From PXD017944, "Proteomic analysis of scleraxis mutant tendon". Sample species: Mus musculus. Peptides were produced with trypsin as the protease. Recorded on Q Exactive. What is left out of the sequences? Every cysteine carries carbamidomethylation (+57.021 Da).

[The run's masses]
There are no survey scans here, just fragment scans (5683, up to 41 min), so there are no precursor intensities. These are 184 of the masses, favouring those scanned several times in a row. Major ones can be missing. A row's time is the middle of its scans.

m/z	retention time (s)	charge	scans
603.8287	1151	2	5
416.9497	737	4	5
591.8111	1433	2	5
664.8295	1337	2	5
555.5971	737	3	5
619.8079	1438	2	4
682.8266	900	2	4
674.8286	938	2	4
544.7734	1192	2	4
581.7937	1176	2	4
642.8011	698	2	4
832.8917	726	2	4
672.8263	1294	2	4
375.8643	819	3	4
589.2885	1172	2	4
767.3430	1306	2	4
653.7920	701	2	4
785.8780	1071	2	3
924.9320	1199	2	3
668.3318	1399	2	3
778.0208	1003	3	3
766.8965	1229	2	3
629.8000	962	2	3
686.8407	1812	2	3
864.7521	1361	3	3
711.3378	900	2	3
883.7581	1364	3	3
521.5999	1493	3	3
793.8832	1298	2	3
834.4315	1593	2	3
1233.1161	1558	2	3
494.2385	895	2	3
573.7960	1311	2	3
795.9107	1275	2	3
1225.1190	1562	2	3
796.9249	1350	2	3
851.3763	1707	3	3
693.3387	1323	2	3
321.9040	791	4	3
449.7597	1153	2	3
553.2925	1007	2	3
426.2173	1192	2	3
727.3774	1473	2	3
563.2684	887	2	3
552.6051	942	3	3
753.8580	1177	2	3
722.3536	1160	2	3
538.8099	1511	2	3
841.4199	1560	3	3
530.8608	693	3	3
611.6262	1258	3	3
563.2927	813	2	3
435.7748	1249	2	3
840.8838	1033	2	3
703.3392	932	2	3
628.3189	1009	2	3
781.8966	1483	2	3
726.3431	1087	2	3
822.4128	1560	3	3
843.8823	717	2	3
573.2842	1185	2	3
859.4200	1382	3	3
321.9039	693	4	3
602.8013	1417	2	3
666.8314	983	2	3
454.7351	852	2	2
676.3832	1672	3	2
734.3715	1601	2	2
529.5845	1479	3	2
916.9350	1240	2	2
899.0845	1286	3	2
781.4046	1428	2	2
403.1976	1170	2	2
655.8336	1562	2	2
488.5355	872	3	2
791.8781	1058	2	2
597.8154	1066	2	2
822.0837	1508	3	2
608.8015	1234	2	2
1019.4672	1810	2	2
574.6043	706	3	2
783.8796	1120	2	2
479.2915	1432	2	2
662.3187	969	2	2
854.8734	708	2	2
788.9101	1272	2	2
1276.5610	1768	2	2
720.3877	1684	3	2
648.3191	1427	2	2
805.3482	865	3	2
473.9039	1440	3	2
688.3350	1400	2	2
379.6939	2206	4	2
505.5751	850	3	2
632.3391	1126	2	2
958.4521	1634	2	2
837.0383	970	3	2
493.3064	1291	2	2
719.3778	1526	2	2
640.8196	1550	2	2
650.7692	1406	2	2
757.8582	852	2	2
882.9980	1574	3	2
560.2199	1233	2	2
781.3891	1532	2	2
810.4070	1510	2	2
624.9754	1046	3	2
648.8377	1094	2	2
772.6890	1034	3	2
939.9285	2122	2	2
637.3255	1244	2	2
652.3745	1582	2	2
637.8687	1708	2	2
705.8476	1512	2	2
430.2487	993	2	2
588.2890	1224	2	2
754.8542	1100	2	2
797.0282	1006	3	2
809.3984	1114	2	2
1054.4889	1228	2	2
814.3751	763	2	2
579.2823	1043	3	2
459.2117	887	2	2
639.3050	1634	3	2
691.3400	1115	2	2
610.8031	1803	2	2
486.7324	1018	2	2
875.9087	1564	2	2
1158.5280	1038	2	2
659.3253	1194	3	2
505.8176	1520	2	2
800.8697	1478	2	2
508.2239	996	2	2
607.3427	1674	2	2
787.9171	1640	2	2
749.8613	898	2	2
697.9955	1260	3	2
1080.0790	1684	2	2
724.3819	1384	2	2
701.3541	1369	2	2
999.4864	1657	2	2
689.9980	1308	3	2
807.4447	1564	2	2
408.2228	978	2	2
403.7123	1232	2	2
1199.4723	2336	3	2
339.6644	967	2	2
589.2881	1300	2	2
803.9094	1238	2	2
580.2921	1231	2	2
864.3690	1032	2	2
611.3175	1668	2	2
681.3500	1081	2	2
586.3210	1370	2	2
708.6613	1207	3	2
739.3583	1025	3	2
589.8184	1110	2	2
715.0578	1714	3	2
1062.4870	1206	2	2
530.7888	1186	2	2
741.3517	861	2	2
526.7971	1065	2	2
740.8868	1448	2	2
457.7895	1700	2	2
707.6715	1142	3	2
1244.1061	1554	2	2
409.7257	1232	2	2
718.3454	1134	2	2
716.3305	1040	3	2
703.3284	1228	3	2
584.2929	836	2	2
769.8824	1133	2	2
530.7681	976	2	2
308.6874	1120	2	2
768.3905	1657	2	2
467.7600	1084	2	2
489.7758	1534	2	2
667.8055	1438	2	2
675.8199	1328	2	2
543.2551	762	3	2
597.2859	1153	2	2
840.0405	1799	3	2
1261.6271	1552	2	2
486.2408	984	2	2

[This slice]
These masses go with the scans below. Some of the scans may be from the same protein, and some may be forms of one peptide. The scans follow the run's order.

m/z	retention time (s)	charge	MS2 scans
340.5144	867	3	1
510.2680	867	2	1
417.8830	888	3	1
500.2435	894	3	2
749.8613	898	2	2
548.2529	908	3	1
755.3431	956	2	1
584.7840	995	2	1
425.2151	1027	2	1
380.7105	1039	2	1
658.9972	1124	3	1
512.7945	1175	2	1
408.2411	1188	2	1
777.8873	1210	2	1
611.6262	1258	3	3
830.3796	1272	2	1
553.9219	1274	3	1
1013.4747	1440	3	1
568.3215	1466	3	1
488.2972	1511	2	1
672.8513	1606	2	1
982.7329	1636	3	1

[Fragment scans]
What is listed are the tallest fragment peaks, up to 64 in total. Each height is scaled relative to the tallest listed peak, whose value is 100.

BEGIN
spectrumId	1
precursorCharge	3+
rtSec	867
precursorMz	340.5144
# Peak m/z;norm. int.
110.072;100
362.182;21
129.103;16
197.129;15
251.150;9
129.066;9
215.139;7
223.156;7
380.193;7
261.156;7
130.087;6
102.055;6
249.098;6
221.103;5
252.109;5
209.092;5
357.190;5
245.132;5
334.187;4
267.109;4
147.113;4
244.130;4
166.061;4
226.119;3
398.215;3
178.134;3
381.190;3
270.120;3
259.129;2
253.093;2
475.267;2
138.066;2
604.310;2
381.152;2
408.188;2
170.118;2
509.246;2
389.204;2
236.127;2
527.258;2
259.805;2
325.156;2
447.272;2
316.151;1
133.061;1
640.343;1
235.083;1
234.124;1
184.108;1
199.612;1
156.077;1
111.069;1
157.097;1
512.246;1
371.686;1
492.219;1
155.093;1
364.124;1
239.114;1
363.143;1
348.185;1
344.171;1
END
Ions assigned:
110.072  imm. H
362.182  b3-H2O
129.103  y1-H2O
251.150  internal IH
215.139  a2
223.156  internal IH-CO
380.193  b3
261.156  y2
130.087  y1-NH3
102.055  a1
249.098  internal EH-H2O
252.109  internal HN
267.109  internal EH
147.113  y1
244.130  y2-NH3
398.215  y3
381.190  y3-NH3
475.267  b4-H2O
604.310  b5-H2O
381.152  internal EHN
509.246  y4-H2O
389.204  y6^2+
527.258  y4
259.805  y6^3+
640.343  y5
199.612  y3^2+
239.114  internal EH-CO
363.143  internal EHN-H2O
Peptide call: EIHLEHNK
Assignment confidence: firm

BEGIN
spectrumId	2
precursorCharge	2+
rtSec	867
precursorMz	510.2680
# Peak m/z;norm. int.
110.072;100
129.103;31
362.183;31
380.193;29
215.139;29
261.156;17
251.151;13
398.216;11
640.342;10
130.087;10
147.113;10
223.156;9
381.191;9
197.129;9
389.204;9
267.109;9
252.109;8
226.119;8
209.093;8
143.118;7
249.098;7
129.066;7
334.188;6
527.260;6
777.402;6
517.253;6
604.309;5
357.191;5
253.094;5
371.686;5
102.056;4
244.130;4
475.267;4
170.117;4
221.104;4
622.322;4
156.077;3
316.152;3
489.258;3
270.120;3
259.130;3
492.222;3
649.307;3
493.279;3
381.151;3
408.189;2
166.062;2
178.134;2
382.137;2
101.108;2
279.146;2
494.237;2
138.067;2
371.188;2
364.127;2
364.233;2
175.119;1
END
Same neutral mass as scan 1, in a different charge state and at about the same time. Recurring here: that scan's b3, y1, y2, y3, y4, y5 and y6^2+.
Ions assigned:
110.072  imm. H
129.103  y1-H2O
362.183  b3-H2O
380.193  b3
215.139  a2
261.156  y2
251.151  internal IH
398.216  y3
640.342  y5
130.087  y1-NH3
147.113  y1
223.156  internal IH-CO
381.191  y3-NH3
389.204  y6^2+
267.109  internal EH
252.109  internal HN
249.098  internal EH-H2O
527.260  y4
777.402  y6
517.253  internal HLEH
604.309  b5-H2O
102.056  a1
244.130  y2-NH3
475.267  b4-H2O
622.322  b5
493.279  b4
381.151  internal EHN
101.108  imm. K
494.237  internal LEHN
371.188  b6-H2O^2+
364.233  internal IHL
Peptide call: EIHLEHNK
Assignment confidence: firm

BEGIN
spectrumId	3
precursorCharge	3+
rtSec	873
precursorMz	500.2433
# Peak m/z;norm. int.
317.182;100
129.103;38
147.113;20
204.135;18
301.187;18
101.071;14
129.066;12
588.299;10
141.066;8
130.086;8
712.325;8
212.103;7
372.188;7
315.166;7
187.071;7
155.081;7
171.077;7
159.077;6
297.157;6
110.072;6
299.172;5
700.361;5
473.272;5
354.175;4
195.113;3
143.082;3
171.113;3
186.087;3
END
Ions assigned:
317.182  y3
129.103  y1-H2O
147.113  y1
204.135  y2
101.071  internal GA-CO
129.066  internal GA
588.299  y6
130.086  y1-NH3
712.325  b8
212.103  internal PGG
372.188  b4
315.166  b3
187.071  b2
155.081  internal PG
171.077  internal P[Oxidation]G
159.077  a2
297.157  b3-H2O
299.172  y3-H2O
473.272  y5
354.175  b4-H2O
143.082  internal P[Oxidation]G-CO
186.087  internal GGA
Peptide call: GEKGEPGGAGADGVP[Oxidation]GK
Assignment confidence: fair

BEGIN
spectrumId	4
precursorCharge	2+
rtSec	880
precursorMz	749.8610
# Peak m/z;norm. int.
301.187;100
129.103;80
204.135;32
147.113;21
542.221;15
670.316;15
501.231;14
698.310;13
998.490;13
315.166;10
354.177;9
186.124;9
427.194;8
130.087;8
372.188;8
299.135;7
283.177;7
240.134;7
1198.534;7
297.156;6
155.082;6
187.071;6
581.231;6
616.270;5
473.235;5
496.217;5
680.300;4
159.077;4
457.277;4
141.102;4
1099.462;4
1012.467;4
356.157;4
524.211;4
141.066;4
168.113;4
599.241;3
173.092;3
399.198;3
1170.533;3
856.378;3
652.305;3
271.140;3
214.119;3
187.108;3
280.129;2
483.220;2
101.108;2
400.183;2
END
Ions assigned:
301.187  y3
129.103  y1-H2O
204.135  y2
147.113  y1
501.231  b5
998.490  y12
315.166  b3
354.177  b4-H2O
186.124  y2-H2O
427.194  internal P[Oxidation]GGAGA
130.087  y1-NH3
372.188  b4
299.135  internal P[Oxidation]GGA
283.177  y3-H2O
1198.534  b14
297.156  b3-H2O
155.082  internal PG
187.071  b2
473.235  a5
159.077  a2
457.277  y5
1099.462  b13
356.157  internal P[Oxidation]GGAG
1170.533  a14
856.378  b10
187.108  y2-NH3
483.220  b5-H2O
101.108  imm. K
400.183  b9^2+
Peptide call: GEKGEP[Oxidation]GGAGADGVPGK
Assignment confidence: fair

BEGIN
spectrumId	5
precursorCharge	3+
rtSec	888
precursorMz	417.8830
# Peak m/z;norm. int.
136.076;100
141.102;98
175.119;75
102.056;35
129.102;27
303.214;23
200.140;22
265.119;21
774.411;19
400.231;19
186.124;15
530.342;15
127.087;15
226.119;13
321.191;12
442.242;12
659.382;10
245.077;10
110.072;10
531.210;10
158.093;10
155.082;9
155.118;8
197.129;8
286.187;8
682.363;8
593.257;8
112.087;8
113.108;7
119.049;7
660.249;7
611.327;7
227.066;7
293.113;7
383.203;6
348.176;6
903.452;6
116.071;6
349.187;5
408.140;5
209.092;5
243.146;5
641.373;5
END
Ions assigned:
136.076  imm. Y
175.119  y1
102.056  imm. E
303.214  y2
265.119  internal YE-CO
774.411  y6
400.231  y3-NH3
186.124  b2
530.342  y4
321.191  a3
659.382  y5
245.077  internal ED
158.093  y1-NH3
286.187  y2-NH3
593.257  b5
112.087  imm. R-NH3
227.066  internal ED-H2O
293.113  internal YE
903.452  y7
349.187  b3
408.140  internal YED
243.146  internal NK
641.373  y5-H2O
Peptide call: GKYEDEINKR
Assignment confidence: firm

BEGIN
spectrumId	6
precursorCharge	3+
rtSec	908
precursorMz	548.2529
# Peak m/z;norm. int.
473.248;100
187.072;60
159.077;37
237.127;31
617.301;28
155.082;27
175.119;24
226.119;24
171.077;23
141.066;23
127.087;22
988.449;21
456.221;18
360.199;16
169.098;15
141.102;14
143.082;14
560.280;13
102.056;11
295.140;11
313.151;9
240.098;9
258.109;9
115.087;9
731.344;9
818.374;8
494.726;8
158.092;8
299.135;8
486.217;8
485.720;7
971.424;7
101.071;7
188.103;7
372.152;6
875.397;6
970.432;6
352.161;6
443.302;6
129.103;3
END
Ions assigned:
473.248  y4
187.072  b2
159.077  a2
237.127  y4^2+
617.301  y6
155.082  internal GP
175.119  y1
226.119  internal GPA
171.077  internal P[Oxidation]G
127.087  internal GP-CO
988.449  y10
456.221  y4-NH3
360.199  y3
169.098  internal PA
141.102  internal PA-CO
143.082  internal P[Oxidation]G-CO
560.280  y5
102.056  imm. E
313.151  internal PAGS
240.098  internal GSP[Oxidation]-H2O
258.109  internal GSP[Oxidation]
731.344  y7
818.374  y8
494.726  y10^2+
158.092  y1-NH3
299.135  internal P[Oxidation]GQ
486.217  y10-NH3^2+
485.720  y10-H2O^2+
971.424  y10-NH3
101.071  imm. Q
372.152  internal P[Oxidation]GSN
875.397  y9
970.432  y10-H2O
Peptide call: GEVGPAGSP[Oxidation]GSNGSP[Oxidation]GQR
Assignment confidence: good

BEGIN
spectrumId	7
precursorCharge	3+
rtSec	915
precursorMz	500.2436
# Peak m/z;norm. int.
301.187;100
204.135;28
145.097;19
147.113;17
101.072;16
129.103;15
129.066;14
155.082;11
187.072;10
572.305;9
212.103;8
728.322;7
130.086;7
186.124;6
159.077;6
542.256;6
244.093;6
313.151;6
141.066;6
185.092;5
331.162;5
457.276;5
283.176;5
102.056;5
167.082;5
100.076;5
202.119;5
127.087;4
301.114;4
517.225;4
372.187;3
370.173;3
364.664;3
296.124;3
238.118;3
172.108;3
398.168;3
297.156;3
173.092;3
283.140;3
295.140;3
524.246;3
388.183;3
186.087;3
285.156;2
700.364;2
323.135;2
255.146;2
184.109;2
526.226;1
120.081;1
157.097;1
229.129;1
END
Ions assigned: -
Peptide call: none found

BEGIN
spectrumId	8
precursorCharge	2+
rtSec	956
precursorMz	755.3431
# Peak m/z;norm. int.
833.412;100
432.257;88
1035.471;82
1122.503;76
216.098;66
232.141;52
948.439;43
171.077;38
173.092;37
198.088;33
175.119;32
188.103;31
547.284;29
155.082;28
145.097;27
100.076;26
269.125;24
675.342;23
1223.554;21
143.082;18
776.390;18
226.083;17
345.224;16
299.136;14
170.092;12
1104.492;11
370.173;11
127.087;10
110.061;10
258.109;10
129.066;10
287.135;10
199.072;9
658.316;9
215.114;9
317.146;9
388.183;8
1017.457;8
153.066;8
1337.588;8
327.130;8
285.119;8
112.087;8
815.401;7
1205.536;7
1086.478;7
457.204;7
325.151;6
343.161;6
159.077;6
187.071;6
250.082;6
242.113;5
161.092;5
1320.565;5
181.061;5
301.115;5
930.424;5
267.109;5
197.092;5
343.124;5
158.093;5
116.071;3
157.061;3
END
Ions assigned: -
Peptide call: unknown

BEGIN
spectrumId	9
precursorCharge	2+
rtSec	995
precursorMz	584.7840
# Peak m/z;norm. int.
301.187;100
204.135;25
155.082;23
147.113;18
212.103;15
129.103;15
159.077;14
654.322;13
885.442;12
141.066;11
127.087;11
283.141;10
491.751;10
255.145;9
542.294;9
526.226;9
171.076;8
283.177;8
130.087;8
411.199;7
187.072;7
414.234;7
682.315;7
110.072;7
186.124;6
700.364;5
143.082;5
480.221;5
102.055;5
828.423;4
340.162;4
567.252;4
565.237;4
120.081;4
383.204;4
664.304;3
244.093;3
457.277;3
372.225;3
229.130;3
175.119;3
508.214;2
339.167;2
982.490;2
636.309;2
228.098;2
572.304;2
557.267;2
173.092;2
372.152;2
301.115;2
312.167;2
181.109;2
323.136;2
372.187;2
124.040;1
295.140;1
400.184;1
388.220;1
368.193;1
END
Ions assigned:
301.187  y3
204.135  y2
155.082  internal PG
147.113  y1
212.103  internal PGG
129.103  y1-H2O
159.077  a2
885.442  y11
127.087  internal PG-CO
283.141  internal PGGA
491.751  y12^2+
526.226  b7
283.177  y3-H2O
130.087  y1-NH3
411.199  internal PGGAGA
187.072  b2
186.124  y2-H2O
700.364  y8
102.055  imm. E
828.423  y10
340.162  internal PGGAG
244.093  internal GAD
457.277  y5
508.214  b7-H2O
982.490  y12
572.304  y6
301.115  internal GADG
323.136  b4-H2O
Peptide call: GEPGGAGADGVPGK
Assignment confidence: firm

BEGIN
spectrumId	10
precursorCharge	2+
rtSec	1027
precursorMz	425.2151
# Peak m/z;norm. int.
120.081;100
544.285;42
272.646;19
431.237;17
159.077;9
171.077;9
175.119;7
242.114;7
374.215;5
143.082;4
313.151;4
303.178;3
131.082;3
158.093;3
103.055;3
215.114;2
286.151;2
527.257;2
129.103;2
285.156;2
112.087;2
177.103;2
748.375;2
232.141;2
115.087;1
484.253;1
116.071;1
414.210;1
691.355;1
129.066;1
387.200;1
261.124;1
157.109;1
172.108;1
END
Ions assigned:
120.081  imm. F
544.285  y6
272.646  y6^2+
159.077  b2
175.119  y1
242.114  internal PGS
313.151  internal PGSA
303.178  y3
131.082  a2
158.093  y1-NH3
215.114  y2-NH3
286.151  y3-NH3
527.257  y6-NH3
112.087  imm. R-NH3
748.375  y8
232.141  y2
691.355  y7
129.066  internal AG
157.109  y1-H2O
Peptide call: TGFPGSAGR
Assignment confidence: firm

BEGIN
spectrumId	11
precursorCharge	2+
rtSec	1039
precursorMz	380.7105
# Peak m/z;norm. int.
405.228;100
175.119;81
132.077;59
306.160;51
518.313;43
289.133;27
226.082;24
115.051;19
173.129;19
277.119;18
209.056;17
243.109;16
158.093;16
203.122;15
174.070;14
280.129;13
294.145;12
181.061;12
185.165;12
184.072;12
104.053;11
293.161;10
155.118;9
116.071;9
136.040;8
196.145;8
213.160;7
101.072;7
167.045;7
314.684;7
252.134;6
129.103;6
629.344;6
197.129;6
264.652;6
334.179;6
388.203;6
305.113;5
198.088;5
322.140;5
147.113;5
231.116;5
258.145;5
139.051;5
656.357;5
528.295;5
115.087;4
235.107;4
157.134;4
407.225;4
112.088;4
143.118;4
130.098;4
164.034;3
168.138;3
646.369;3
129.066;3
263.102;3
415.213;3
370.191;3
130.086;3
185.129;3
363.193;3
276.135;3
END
Ions assigned:
405.228  y3
175.119  y1
306.160  y2
289.133  y2-NH3
158.093  y1-NH3
104.053  imm. M
629.344  y6-NH3
388.203  y3-NH3
112.088  imm. R-NH3
646.369  y6
Peptide call: NLGAVMR
Assignment confidence: good

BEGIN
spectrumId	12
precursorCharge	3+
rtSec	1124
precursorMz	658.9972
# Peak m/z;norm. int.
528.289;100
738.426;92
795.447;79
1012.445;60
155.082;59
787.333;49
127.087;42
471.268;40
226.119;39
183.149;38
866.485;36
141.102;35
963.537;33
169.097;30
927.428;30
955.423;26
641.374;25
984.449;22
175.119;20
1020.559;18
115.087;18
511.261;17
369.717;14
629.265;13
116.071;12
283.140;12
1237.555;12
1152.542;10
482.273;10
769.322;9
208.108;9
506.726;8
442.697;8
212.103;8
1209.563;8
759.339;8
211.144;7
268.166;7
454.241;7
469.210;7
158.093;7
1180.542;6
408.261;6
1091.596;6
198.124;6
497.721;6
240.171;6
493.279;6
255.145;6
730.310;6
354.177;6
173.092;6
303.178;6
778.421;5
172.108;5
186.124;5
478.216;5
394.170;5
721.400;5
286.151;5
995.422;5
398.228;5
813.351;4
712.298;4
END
Ions assigned:
528.289  y6
738.426  y8
795.447  y9
1012.445  b11
155.082  internal GP
787.333  b8
127.087  internal GP-CO
471.268  y5
226.119  internal GPA
183.149  internal PI-CO
866.485  y10
141.102  internal PA-CO
963.537  y11
169.097  internal PA
927.428  a10
955.423  b10
641.374  y7
984.449  a11
175.119  y1
1020.559  y12
511.261  y6-NH3
369.717  y8^2+
629.265  b6
283.140  internal GPAG
1237.555  b14
1152.542  a13
482.273  y11^2+
769.322  b8-H2O
506.726  b11^2+
442.697  b9^2+
1209.563  a14
759.339  a8
211.144  internal PI
268.166  internal GPI
454.241  y5-NH3
469.210  b10-H2O^2+
158.093  y1-NH3
1180.542  b13
1091.596  y13
497.721  b11-H2O^2+
493.279  internal PAGPIG
730.310  b7
303.178  y3
778.421  y9-NH3
478.216  b10^2+
394.170  b8^2+
721.400  y8-NH3
286.151  y3-NH3
995.422  b11-NH3
398.228  y9^2+
712.298  b7-H2O
Peptide call: NGDRGETGPAGPAGPIGPAGAR
Assignment confidence: firm

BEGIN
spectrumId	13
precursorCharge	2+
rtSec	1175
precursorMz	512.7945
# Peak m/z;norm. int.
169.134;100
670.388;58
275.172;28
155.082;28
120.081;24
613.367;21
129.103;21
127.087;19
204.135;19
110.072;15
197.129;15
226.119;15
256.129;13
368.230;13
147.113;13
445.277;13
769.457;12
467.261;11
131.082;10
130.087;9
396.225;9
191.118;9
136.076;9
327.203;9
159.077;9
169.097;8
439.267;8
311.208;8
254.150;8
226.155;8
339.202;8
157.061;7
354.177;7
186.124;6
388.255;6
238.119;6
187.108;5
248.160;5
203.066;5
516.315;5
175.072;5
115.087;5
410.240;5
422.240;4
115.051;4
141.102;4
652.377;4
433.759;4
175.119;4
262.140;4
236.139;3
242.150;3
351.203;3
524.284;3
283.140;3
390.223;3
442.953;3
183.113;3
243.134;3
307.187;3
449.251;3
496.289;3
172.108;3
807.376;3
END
Ions assigned:
670.388  y8
275.172  y3
613.367  y7
129.103  y1-H2O
204.135  y2
226.119  internal GPA
256.129  b3
147.113  y1
445.277  y5
769.457  y9
467.261  internal PAGLAG
131.082  a2
130.087  y1-NH3
159.077  b2
254.150  internal GPV
339.202  internal PAGL
186.124  y2-H2O
388.255  y4
238.119  b3-H2O
187.108  y2-NH3
516.315  y6
410.240  internal PAGLA
422.240  internal PVGPA
433.759  y10^2+
242.150  internal AGL
351.203  internal PVGP
283.140  internal GPAG
307.187  y7^2+
Peptide call: TGPVGPAGLAGK
Assignment confidence: firm

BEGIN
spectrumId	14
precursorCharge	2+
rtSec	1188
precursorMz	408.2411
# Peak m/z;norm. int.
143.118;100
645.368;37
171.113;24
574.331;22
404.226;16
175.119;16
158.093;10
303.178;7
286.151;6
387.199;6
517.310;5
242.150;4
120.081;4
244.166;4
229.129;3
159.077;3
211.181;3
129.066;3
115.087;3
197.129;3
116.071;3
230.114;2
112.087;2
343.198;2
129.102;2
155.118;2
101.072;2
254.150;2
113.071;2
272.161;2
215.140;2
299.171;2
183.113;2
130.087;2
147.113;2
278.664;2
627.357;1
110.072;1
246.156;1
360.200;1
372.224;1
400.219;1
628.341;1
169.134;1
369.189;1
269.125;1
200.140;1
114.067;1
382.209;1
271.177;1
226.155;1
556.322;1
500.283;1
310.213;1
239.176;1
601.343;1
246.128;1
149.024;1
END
Ions assigned:
143.118  a2
645.368  y7
171.113  b2
574.331  y6
404.226  y4
175.119  y1
158.093  y1-NH3
303.178  y3
286.151  y3-NH3
387.199  y4-NH3
517.310  y5
242.150  b3
229.129  y2-NH3
159.077  internal TG
129.066  internal AG
197.129  internal LT-H2O
230.114  internal TGA
112.087  imm. R-NH3
343.198  internal AGLT
101.072  internal AG-CO
254.150  internal GLT-H2O
272.161  internal GLT
215.140  internal LT
299.171  b4
278.664  y6-H2O^2+
627.357  y7-H2O
246.156  y2
628.341  y7-NH3
271.177  a4
556.322  y6-H2O
500.283  y5-NH3
Peptide call: GIAGLTGAR
Assignment confidence: firm

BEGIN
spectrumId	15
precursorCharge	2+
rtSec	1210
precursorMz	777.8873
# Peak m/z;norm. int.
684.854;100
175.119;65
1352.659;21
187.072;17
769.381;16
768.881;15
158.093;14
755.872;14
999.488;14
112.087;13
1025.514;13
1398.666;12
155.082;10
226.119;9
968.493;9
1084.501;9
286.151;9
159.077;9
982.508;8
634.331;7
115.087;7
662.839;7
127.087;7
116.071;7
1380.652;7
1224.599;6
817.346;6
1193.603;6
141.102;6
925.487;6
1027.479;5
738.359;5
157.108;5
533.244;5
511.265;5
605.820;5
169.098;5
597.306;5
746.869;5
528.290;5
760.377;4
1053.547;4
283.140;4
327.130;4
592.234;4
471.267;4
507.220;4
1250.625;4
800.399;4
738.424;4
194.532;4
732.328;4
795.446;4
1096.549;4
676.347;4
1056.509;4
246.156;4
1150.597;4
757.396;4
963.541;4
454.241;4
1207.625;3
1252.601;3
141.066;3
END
Ions assigned: -
Peptide call: no peptide assigned

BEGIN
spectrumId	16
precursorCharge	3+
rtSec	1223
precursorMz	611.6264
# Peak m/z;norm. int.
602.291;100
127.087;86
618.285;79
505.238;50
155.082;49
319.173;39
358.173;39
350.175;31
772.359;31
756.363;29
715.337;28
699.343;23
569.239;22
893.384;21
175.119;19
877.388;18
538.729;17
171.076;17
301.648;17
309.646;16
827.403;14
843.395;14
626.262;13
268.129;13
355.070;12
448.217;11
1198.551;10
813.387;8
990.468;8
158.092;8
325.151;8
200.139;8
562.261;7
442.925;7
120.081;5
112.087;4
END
Ions assigned:
127.087  a2
618.285  y6
505.238  y5
155.082  b2
319.173  y3
358.173  y7^2+
772.359  y8
715.337  y7
569.239  b6
175.119  y1
877.388  b10
171.076  internal P[Oxidation]G
309.646  y6^2+
843.395  y9
626.262  b7
268.129  b3
448.217  y4
990.468  b11
158.092  y1-NH3
325.151  b4
112.087  imm. R-NH3
Peptide call: GPP[Oxidation]GP[Oxidation]MGPPGLAGPP[Oxidation]GESGR
Assignment confidence: speculative
Other possibilities: GPP[Oxidation]GPM[Oxidation]GPPGLAGPP[Oxidation]GESGR (speculative); GPP[Oxidation]GPMGPP[Oxidation]GLAGPP[Oxidation]GESGR (speculative)
Same sequence; the site is what is uncertain.

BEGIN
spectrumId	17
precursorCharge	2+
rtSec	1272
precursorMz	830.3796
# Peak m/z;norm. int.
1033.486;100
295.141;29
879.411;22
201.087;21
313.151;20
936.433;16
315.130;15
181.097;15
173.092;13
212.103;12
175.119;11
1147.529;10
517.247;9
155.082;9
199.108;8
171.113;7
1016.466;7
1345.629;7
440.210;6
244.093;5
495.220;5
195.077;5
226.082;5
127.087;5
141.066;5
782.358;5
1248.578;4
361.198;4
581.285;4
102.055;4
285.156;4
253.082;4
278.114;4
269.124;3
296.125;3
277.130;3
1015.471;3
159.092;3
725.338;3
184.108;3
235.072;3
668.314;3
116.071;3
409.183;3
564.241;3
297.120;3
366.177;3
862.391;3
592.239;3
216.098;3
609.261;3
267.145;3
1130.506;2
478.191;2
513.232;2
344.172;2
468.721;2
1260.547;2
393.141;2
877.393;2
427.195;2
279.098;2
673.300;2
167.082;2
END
Ions assigned:
1033.486  y10
295.141  internal NPT-H2O
879.411  y8
201.087  b2
313.151  internal NPT
936.433  y9
315.130  b3
181.097  internal PT-H2O
173.092  a2
212.103  internal NP
175.119  y1
1147.529  y11
517.247  y10^2+
155.082  internal PG
199.108  internal PT
171.113  internal PT-CO
1016.466  y10-NH3
1345.629  y13
440.210  y8^2+
244.093  internal EN
495.220  b5-H2O
226.082  internal EN-H2O
127.087  internal PG-CO
782.358  y7
1248.578  y12
361.198  y2
581.285  y4
102.055  imm. E
269.124  internal NPG
1015.471  y10-H2O
159.092  imm. W
725.338  y6
184.108  internal NP-CO
668.314  y5
297.120  b3-H2O
366.177  internal NPGP
862.391  y8-NH3
216.098  internal TN
609.261  b6-H2O
1130.506  y11-NH3
513.232  b5
344.172  y2-NH3
468.721  y9^2+
427.195  internal NPTN
Peptide call: AENPTNPGPGGSGYWR
Assignment confidence: firm

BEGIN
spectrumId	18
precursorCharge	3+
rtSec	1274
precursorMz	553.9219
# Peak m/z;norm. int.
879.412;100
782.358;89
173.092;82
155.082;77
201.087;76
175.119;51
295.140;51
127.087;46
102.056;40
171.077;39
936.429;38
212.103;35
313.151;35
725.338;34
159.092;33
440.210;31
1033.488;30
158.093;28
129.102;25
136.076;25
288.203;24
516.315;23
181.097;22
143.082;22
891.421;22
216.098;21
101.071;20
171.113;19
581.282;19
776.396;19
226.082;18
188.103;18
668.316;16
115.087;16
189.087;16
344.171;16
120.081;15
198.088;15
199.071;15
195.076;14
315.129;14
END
The same neutral mass as scan 17, at another charge and at about the same time. Shared peaks include scan 17's y4, y5, y6, y7, y8, y8^2+, y9 and y10.
Ions assigned:
879.412  y8
782.358  y7
173.092  a2
155.082  internal PG
201.087  b2
175.119  y1
295.140  internal NPT-H2O
127.087  internal PG-CO
102.056  imm. E
936.429  y9
212.103  internal NP
313.151  internal NPT
725.338  y6
159.092  imm. W
440.210  y8^2+
1033.488  y10
158.093  y1-NH3
136.076  imm. Y
216.098  internal TN
581.282  y4
188.103  internal TN-CO
668.316  y5
344.171  y2-NH3
198.088  internal TN-H2O
315.129  b3
Peptide call: AENPTNPGPGGSGYWR
Assignment confidence: firm

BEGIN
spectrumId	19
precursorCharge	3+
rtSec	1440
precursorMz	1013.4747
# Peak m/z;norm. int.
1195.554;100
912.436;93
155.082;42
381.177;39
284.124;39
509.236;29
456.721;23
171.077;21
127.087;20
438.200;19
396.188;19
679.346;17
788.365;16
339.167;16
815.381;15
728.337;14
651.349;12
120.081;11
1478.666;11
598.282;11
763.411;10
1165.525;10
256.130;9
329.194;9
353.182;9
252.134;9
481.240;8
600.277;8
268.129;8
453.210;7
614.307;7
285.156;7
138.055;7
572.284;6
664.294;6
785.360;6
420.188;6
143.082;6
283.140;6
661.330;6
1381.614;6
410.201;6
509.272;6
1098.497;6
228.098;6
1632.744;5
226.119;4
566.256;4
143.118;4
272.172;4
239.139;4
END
Ions assigned:
1195.554  y13
912.436  y10
155.082  internal GP
381.177  internal P[Oxidation]GPP[Oxidation]
284.124  internal PGE
509.236  internal P[Oxidation]GPP[Oxidation]GA
456.721  y10^2+
171.077  internal P[Oxidation]G
127.087  internal GP-CO
438.200  internal P[Oxidation]GPP[Oxidation]G
396.188  internal P[Oxidation]GPQ
679.346  b8
788.365  y17^2+
339.167  internal PP[Oxidation]GA
815.381  y9
651.349  a8
120.081  imm. F
1478.666  y16
598.282  y13^2+
329.194  y3
252.134  internal GPP
600.277  internal P[Oxidation]GPQGF
268.129  internal P[Oxidation]GP
453.210  internal P[Oxidation]GPQG
614.307  y6
143.082  internal P[Oxidation]G-CO
283.140  internal GPQ
661.330  b8-H2O
1381.614  y15
1098.497  y12
1632.744  y18
226.119  internal PQ
143.118  a2
272.172  y2
Peptide call: GLP[Oxidation]GPP[Oxidation]GAP[Oxidation]GPQGFQGPPGEPGEPGGSGPMGPR
Assignment confidence: speculative

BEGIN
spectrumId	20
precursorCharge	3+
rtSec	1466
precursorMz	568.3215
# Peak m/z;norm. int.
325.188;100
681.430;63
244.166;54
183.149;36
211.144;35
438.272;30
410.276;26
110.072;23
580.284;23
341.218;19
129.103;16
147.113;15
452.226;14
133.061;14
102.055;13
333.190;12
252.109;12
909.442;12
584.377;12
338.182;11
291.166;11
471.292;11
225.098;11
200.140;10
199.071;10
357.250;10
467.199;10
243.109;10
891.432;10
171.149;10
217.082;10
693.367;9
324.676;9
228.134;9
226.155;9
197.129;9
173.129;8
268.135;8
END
Ions assigned:
325.188  internal PLN
681.430  y6
244.166  y2
183.149  internal IP-CO
211.144  internal IP
438.272  internal IPLN
110.072  imm. H
580.284  b5
341.218  y6^2+
129.103  y1-H2O
147.113  y1
452.226  b4
102.055  imm. E
252.109  internal HN
909.442  b8
584.377  y5
338.182  b3
471.292  y4
225.098  internal SH
200.140  internal LN-CO
199.071  internal SE-H2O
357.250  y3
467.199  internal SHNQ
243.109  internal NQ
891.432  b8-H2O
217.082  internal SE
693.367  b6
228.134  internal LN
226.155  y2-H2O
173.129  a2
Peptide call: LSHNQLSEIPLNLPK
Assignment confidence: firm

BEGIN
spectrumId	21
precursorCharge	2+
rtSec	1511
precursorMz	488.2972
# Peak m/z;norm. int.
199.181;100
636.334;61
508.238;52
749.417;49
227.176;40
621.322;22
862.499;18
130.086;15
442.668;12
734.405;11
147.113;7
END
Ions assigned:
199.181  a2
636.334  y5
749.417  y6
227.176  b2
862.499  y7
130.086  y1-NH3
147.113  y1
Peptide call: LLLDNFLK
Assignment confidence: good

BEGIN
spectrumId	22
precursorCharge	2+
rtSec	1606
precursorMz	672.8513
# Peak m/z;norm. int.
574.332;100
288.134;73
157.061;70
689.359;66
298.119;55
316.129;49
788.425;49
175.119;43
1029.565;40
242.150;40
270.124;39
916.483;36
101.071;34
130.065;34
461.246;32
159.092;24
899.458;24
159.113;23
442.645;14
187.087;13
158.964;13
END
Ions assigned:
574.332  y5
288.134  a2
689.359  y6
298.119  b2-H2O
316.129  b2
788.425  y7
175.119  y1
1029.565  y9
242.150  internal LQ
916.483  y8
101.071  imm. Q
461.246  y4
159.092  imm. W
899.458  y8-NH3
Peptide call: EWLQVDLGTQR
Assignment confidence: firm

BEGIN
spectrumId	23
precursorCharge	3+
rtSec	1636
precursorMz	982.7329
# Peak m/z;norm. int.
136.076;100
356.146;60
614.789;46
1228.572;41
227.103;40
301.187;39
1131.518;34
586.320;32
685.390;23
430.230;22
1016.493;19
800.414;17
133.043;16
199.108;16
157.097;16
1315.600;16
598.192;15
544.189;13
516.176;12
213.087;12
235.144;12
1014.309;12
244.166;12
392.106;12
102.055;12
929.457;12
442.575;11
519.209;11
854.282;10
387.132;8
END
Ions assigned:
136.076  imm. Y
356.146  internal PEE
614.789  y12^2+
1228.572  y12
227.103  internal PE
301.187  y3
1131.518  y11
586.320  y6
685.390  y7
430.230  y4
1016.493  y10
800.414  y8
133.043  imm. C(cam)
199.108  internal PE-CO
157.097  internal VG
1315.600  y13
544.189  internal PN[Deamidated]SED
516.176  internal CPEE
213.087  internal PN[Deamidated]
1014.309  b8
244.166  y2
392.106  internal CCA
102.055  a1
929.457  y9
519.209  internal PEEY
854.282  b7
387.132  internal CPE
Peptide call: EGECCAFCPEEYVSPN[Deamidated]SEDVGVEGPK
Assignment confidence: firm

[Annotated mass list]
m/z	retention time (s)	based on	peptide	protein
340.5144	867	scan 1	EIHLEHNK	Aspn
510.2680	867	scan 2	EIHLEHNK	Aspn
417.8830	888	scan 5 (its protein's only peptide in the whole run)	GKYEDEINKR	Predicted pseudogene 5478 (A0A2R8VHP3) (rests on one peptide)
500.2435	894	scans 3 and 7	GEKGEPGGAGADGVP[Oxidation]GK (uncertain)	Col3a1, if the peptide is right
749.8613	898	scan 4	GEKGEP[Oxidation]GGAGADGVPGK (uncertain)	Col3a1, if the peptide is right
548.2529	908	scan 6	GEVGPAGSP[Oxidation]GSNGSP[Oxidation]GQR	Col3a1
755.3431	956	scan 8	unknown	-
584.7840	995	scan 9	GEPGGAGADGVPGK	Col3a1
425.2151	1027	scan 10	TGFPGSAGR	Col5a2
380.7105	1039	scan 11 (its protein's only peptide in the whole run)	NLGAVMR	Mrm1 (rests on one peptide)
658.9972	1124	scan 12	NGDRGETGPAGPAGPIGPAGAR	Col1a1
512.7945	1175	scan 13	TGPVGPAGLAGK	Col11a2
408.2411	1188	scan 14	GIAGLTGAR	Col3a1
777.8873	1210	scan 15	unknown	-
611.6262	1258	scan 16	GPP[Oxidation]GP[Oxidation]MGPPGLAGPP[Oxidation]GESGR (only a guess)	Col1a1, if the peptide is right
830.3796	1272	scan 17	AENPTNPGPGGSGYWR	Fga
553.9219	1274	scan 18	AENPTNPGPGGSGYWR	Fga
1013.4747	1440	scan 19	GLP[Oxidation]GPP[Oxidation]GAP[Oxidation]GPQGFQGPPGEPGEPGGSGPMGPR (only a guess)	Col1a1, if the peptide is right
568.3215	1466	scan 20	LSHNQLSEIPLNLPK	Aspn
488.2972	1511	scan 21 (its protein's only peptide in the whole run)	LLLDNFLK	Kif21b (rests on one peptide)
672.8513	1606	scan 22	EWLQVDLGTQR	Mfge8
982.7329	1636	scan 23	EGECCAFCPEEYVSPN[Deamidated]SEDVGVEGPK	Col1a1

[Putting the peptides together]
- Scans 1, 2 and 20: 2 peptides of Asporin (Aspn, Q99MQ4). These scans cover residues 150-164 and 286-293 of its 373 residues.
- Scans 6, 9 and 14: 3 peptides of Collagen alpha-1(III) chain (Col3a1, P08121). These scans cover residues 350-367, 743-756 and 947-955 of its 1464 residues. Scans 3 and 4 may belong here too.
- Scans 12 and 23: 2 peptides of Collagen alpha-1(I) chain (Col1a1, P11087). These scans cover residues 79-104 and 1052-1073 of its 1453 residues. Scans 16 and 19 may belong here too.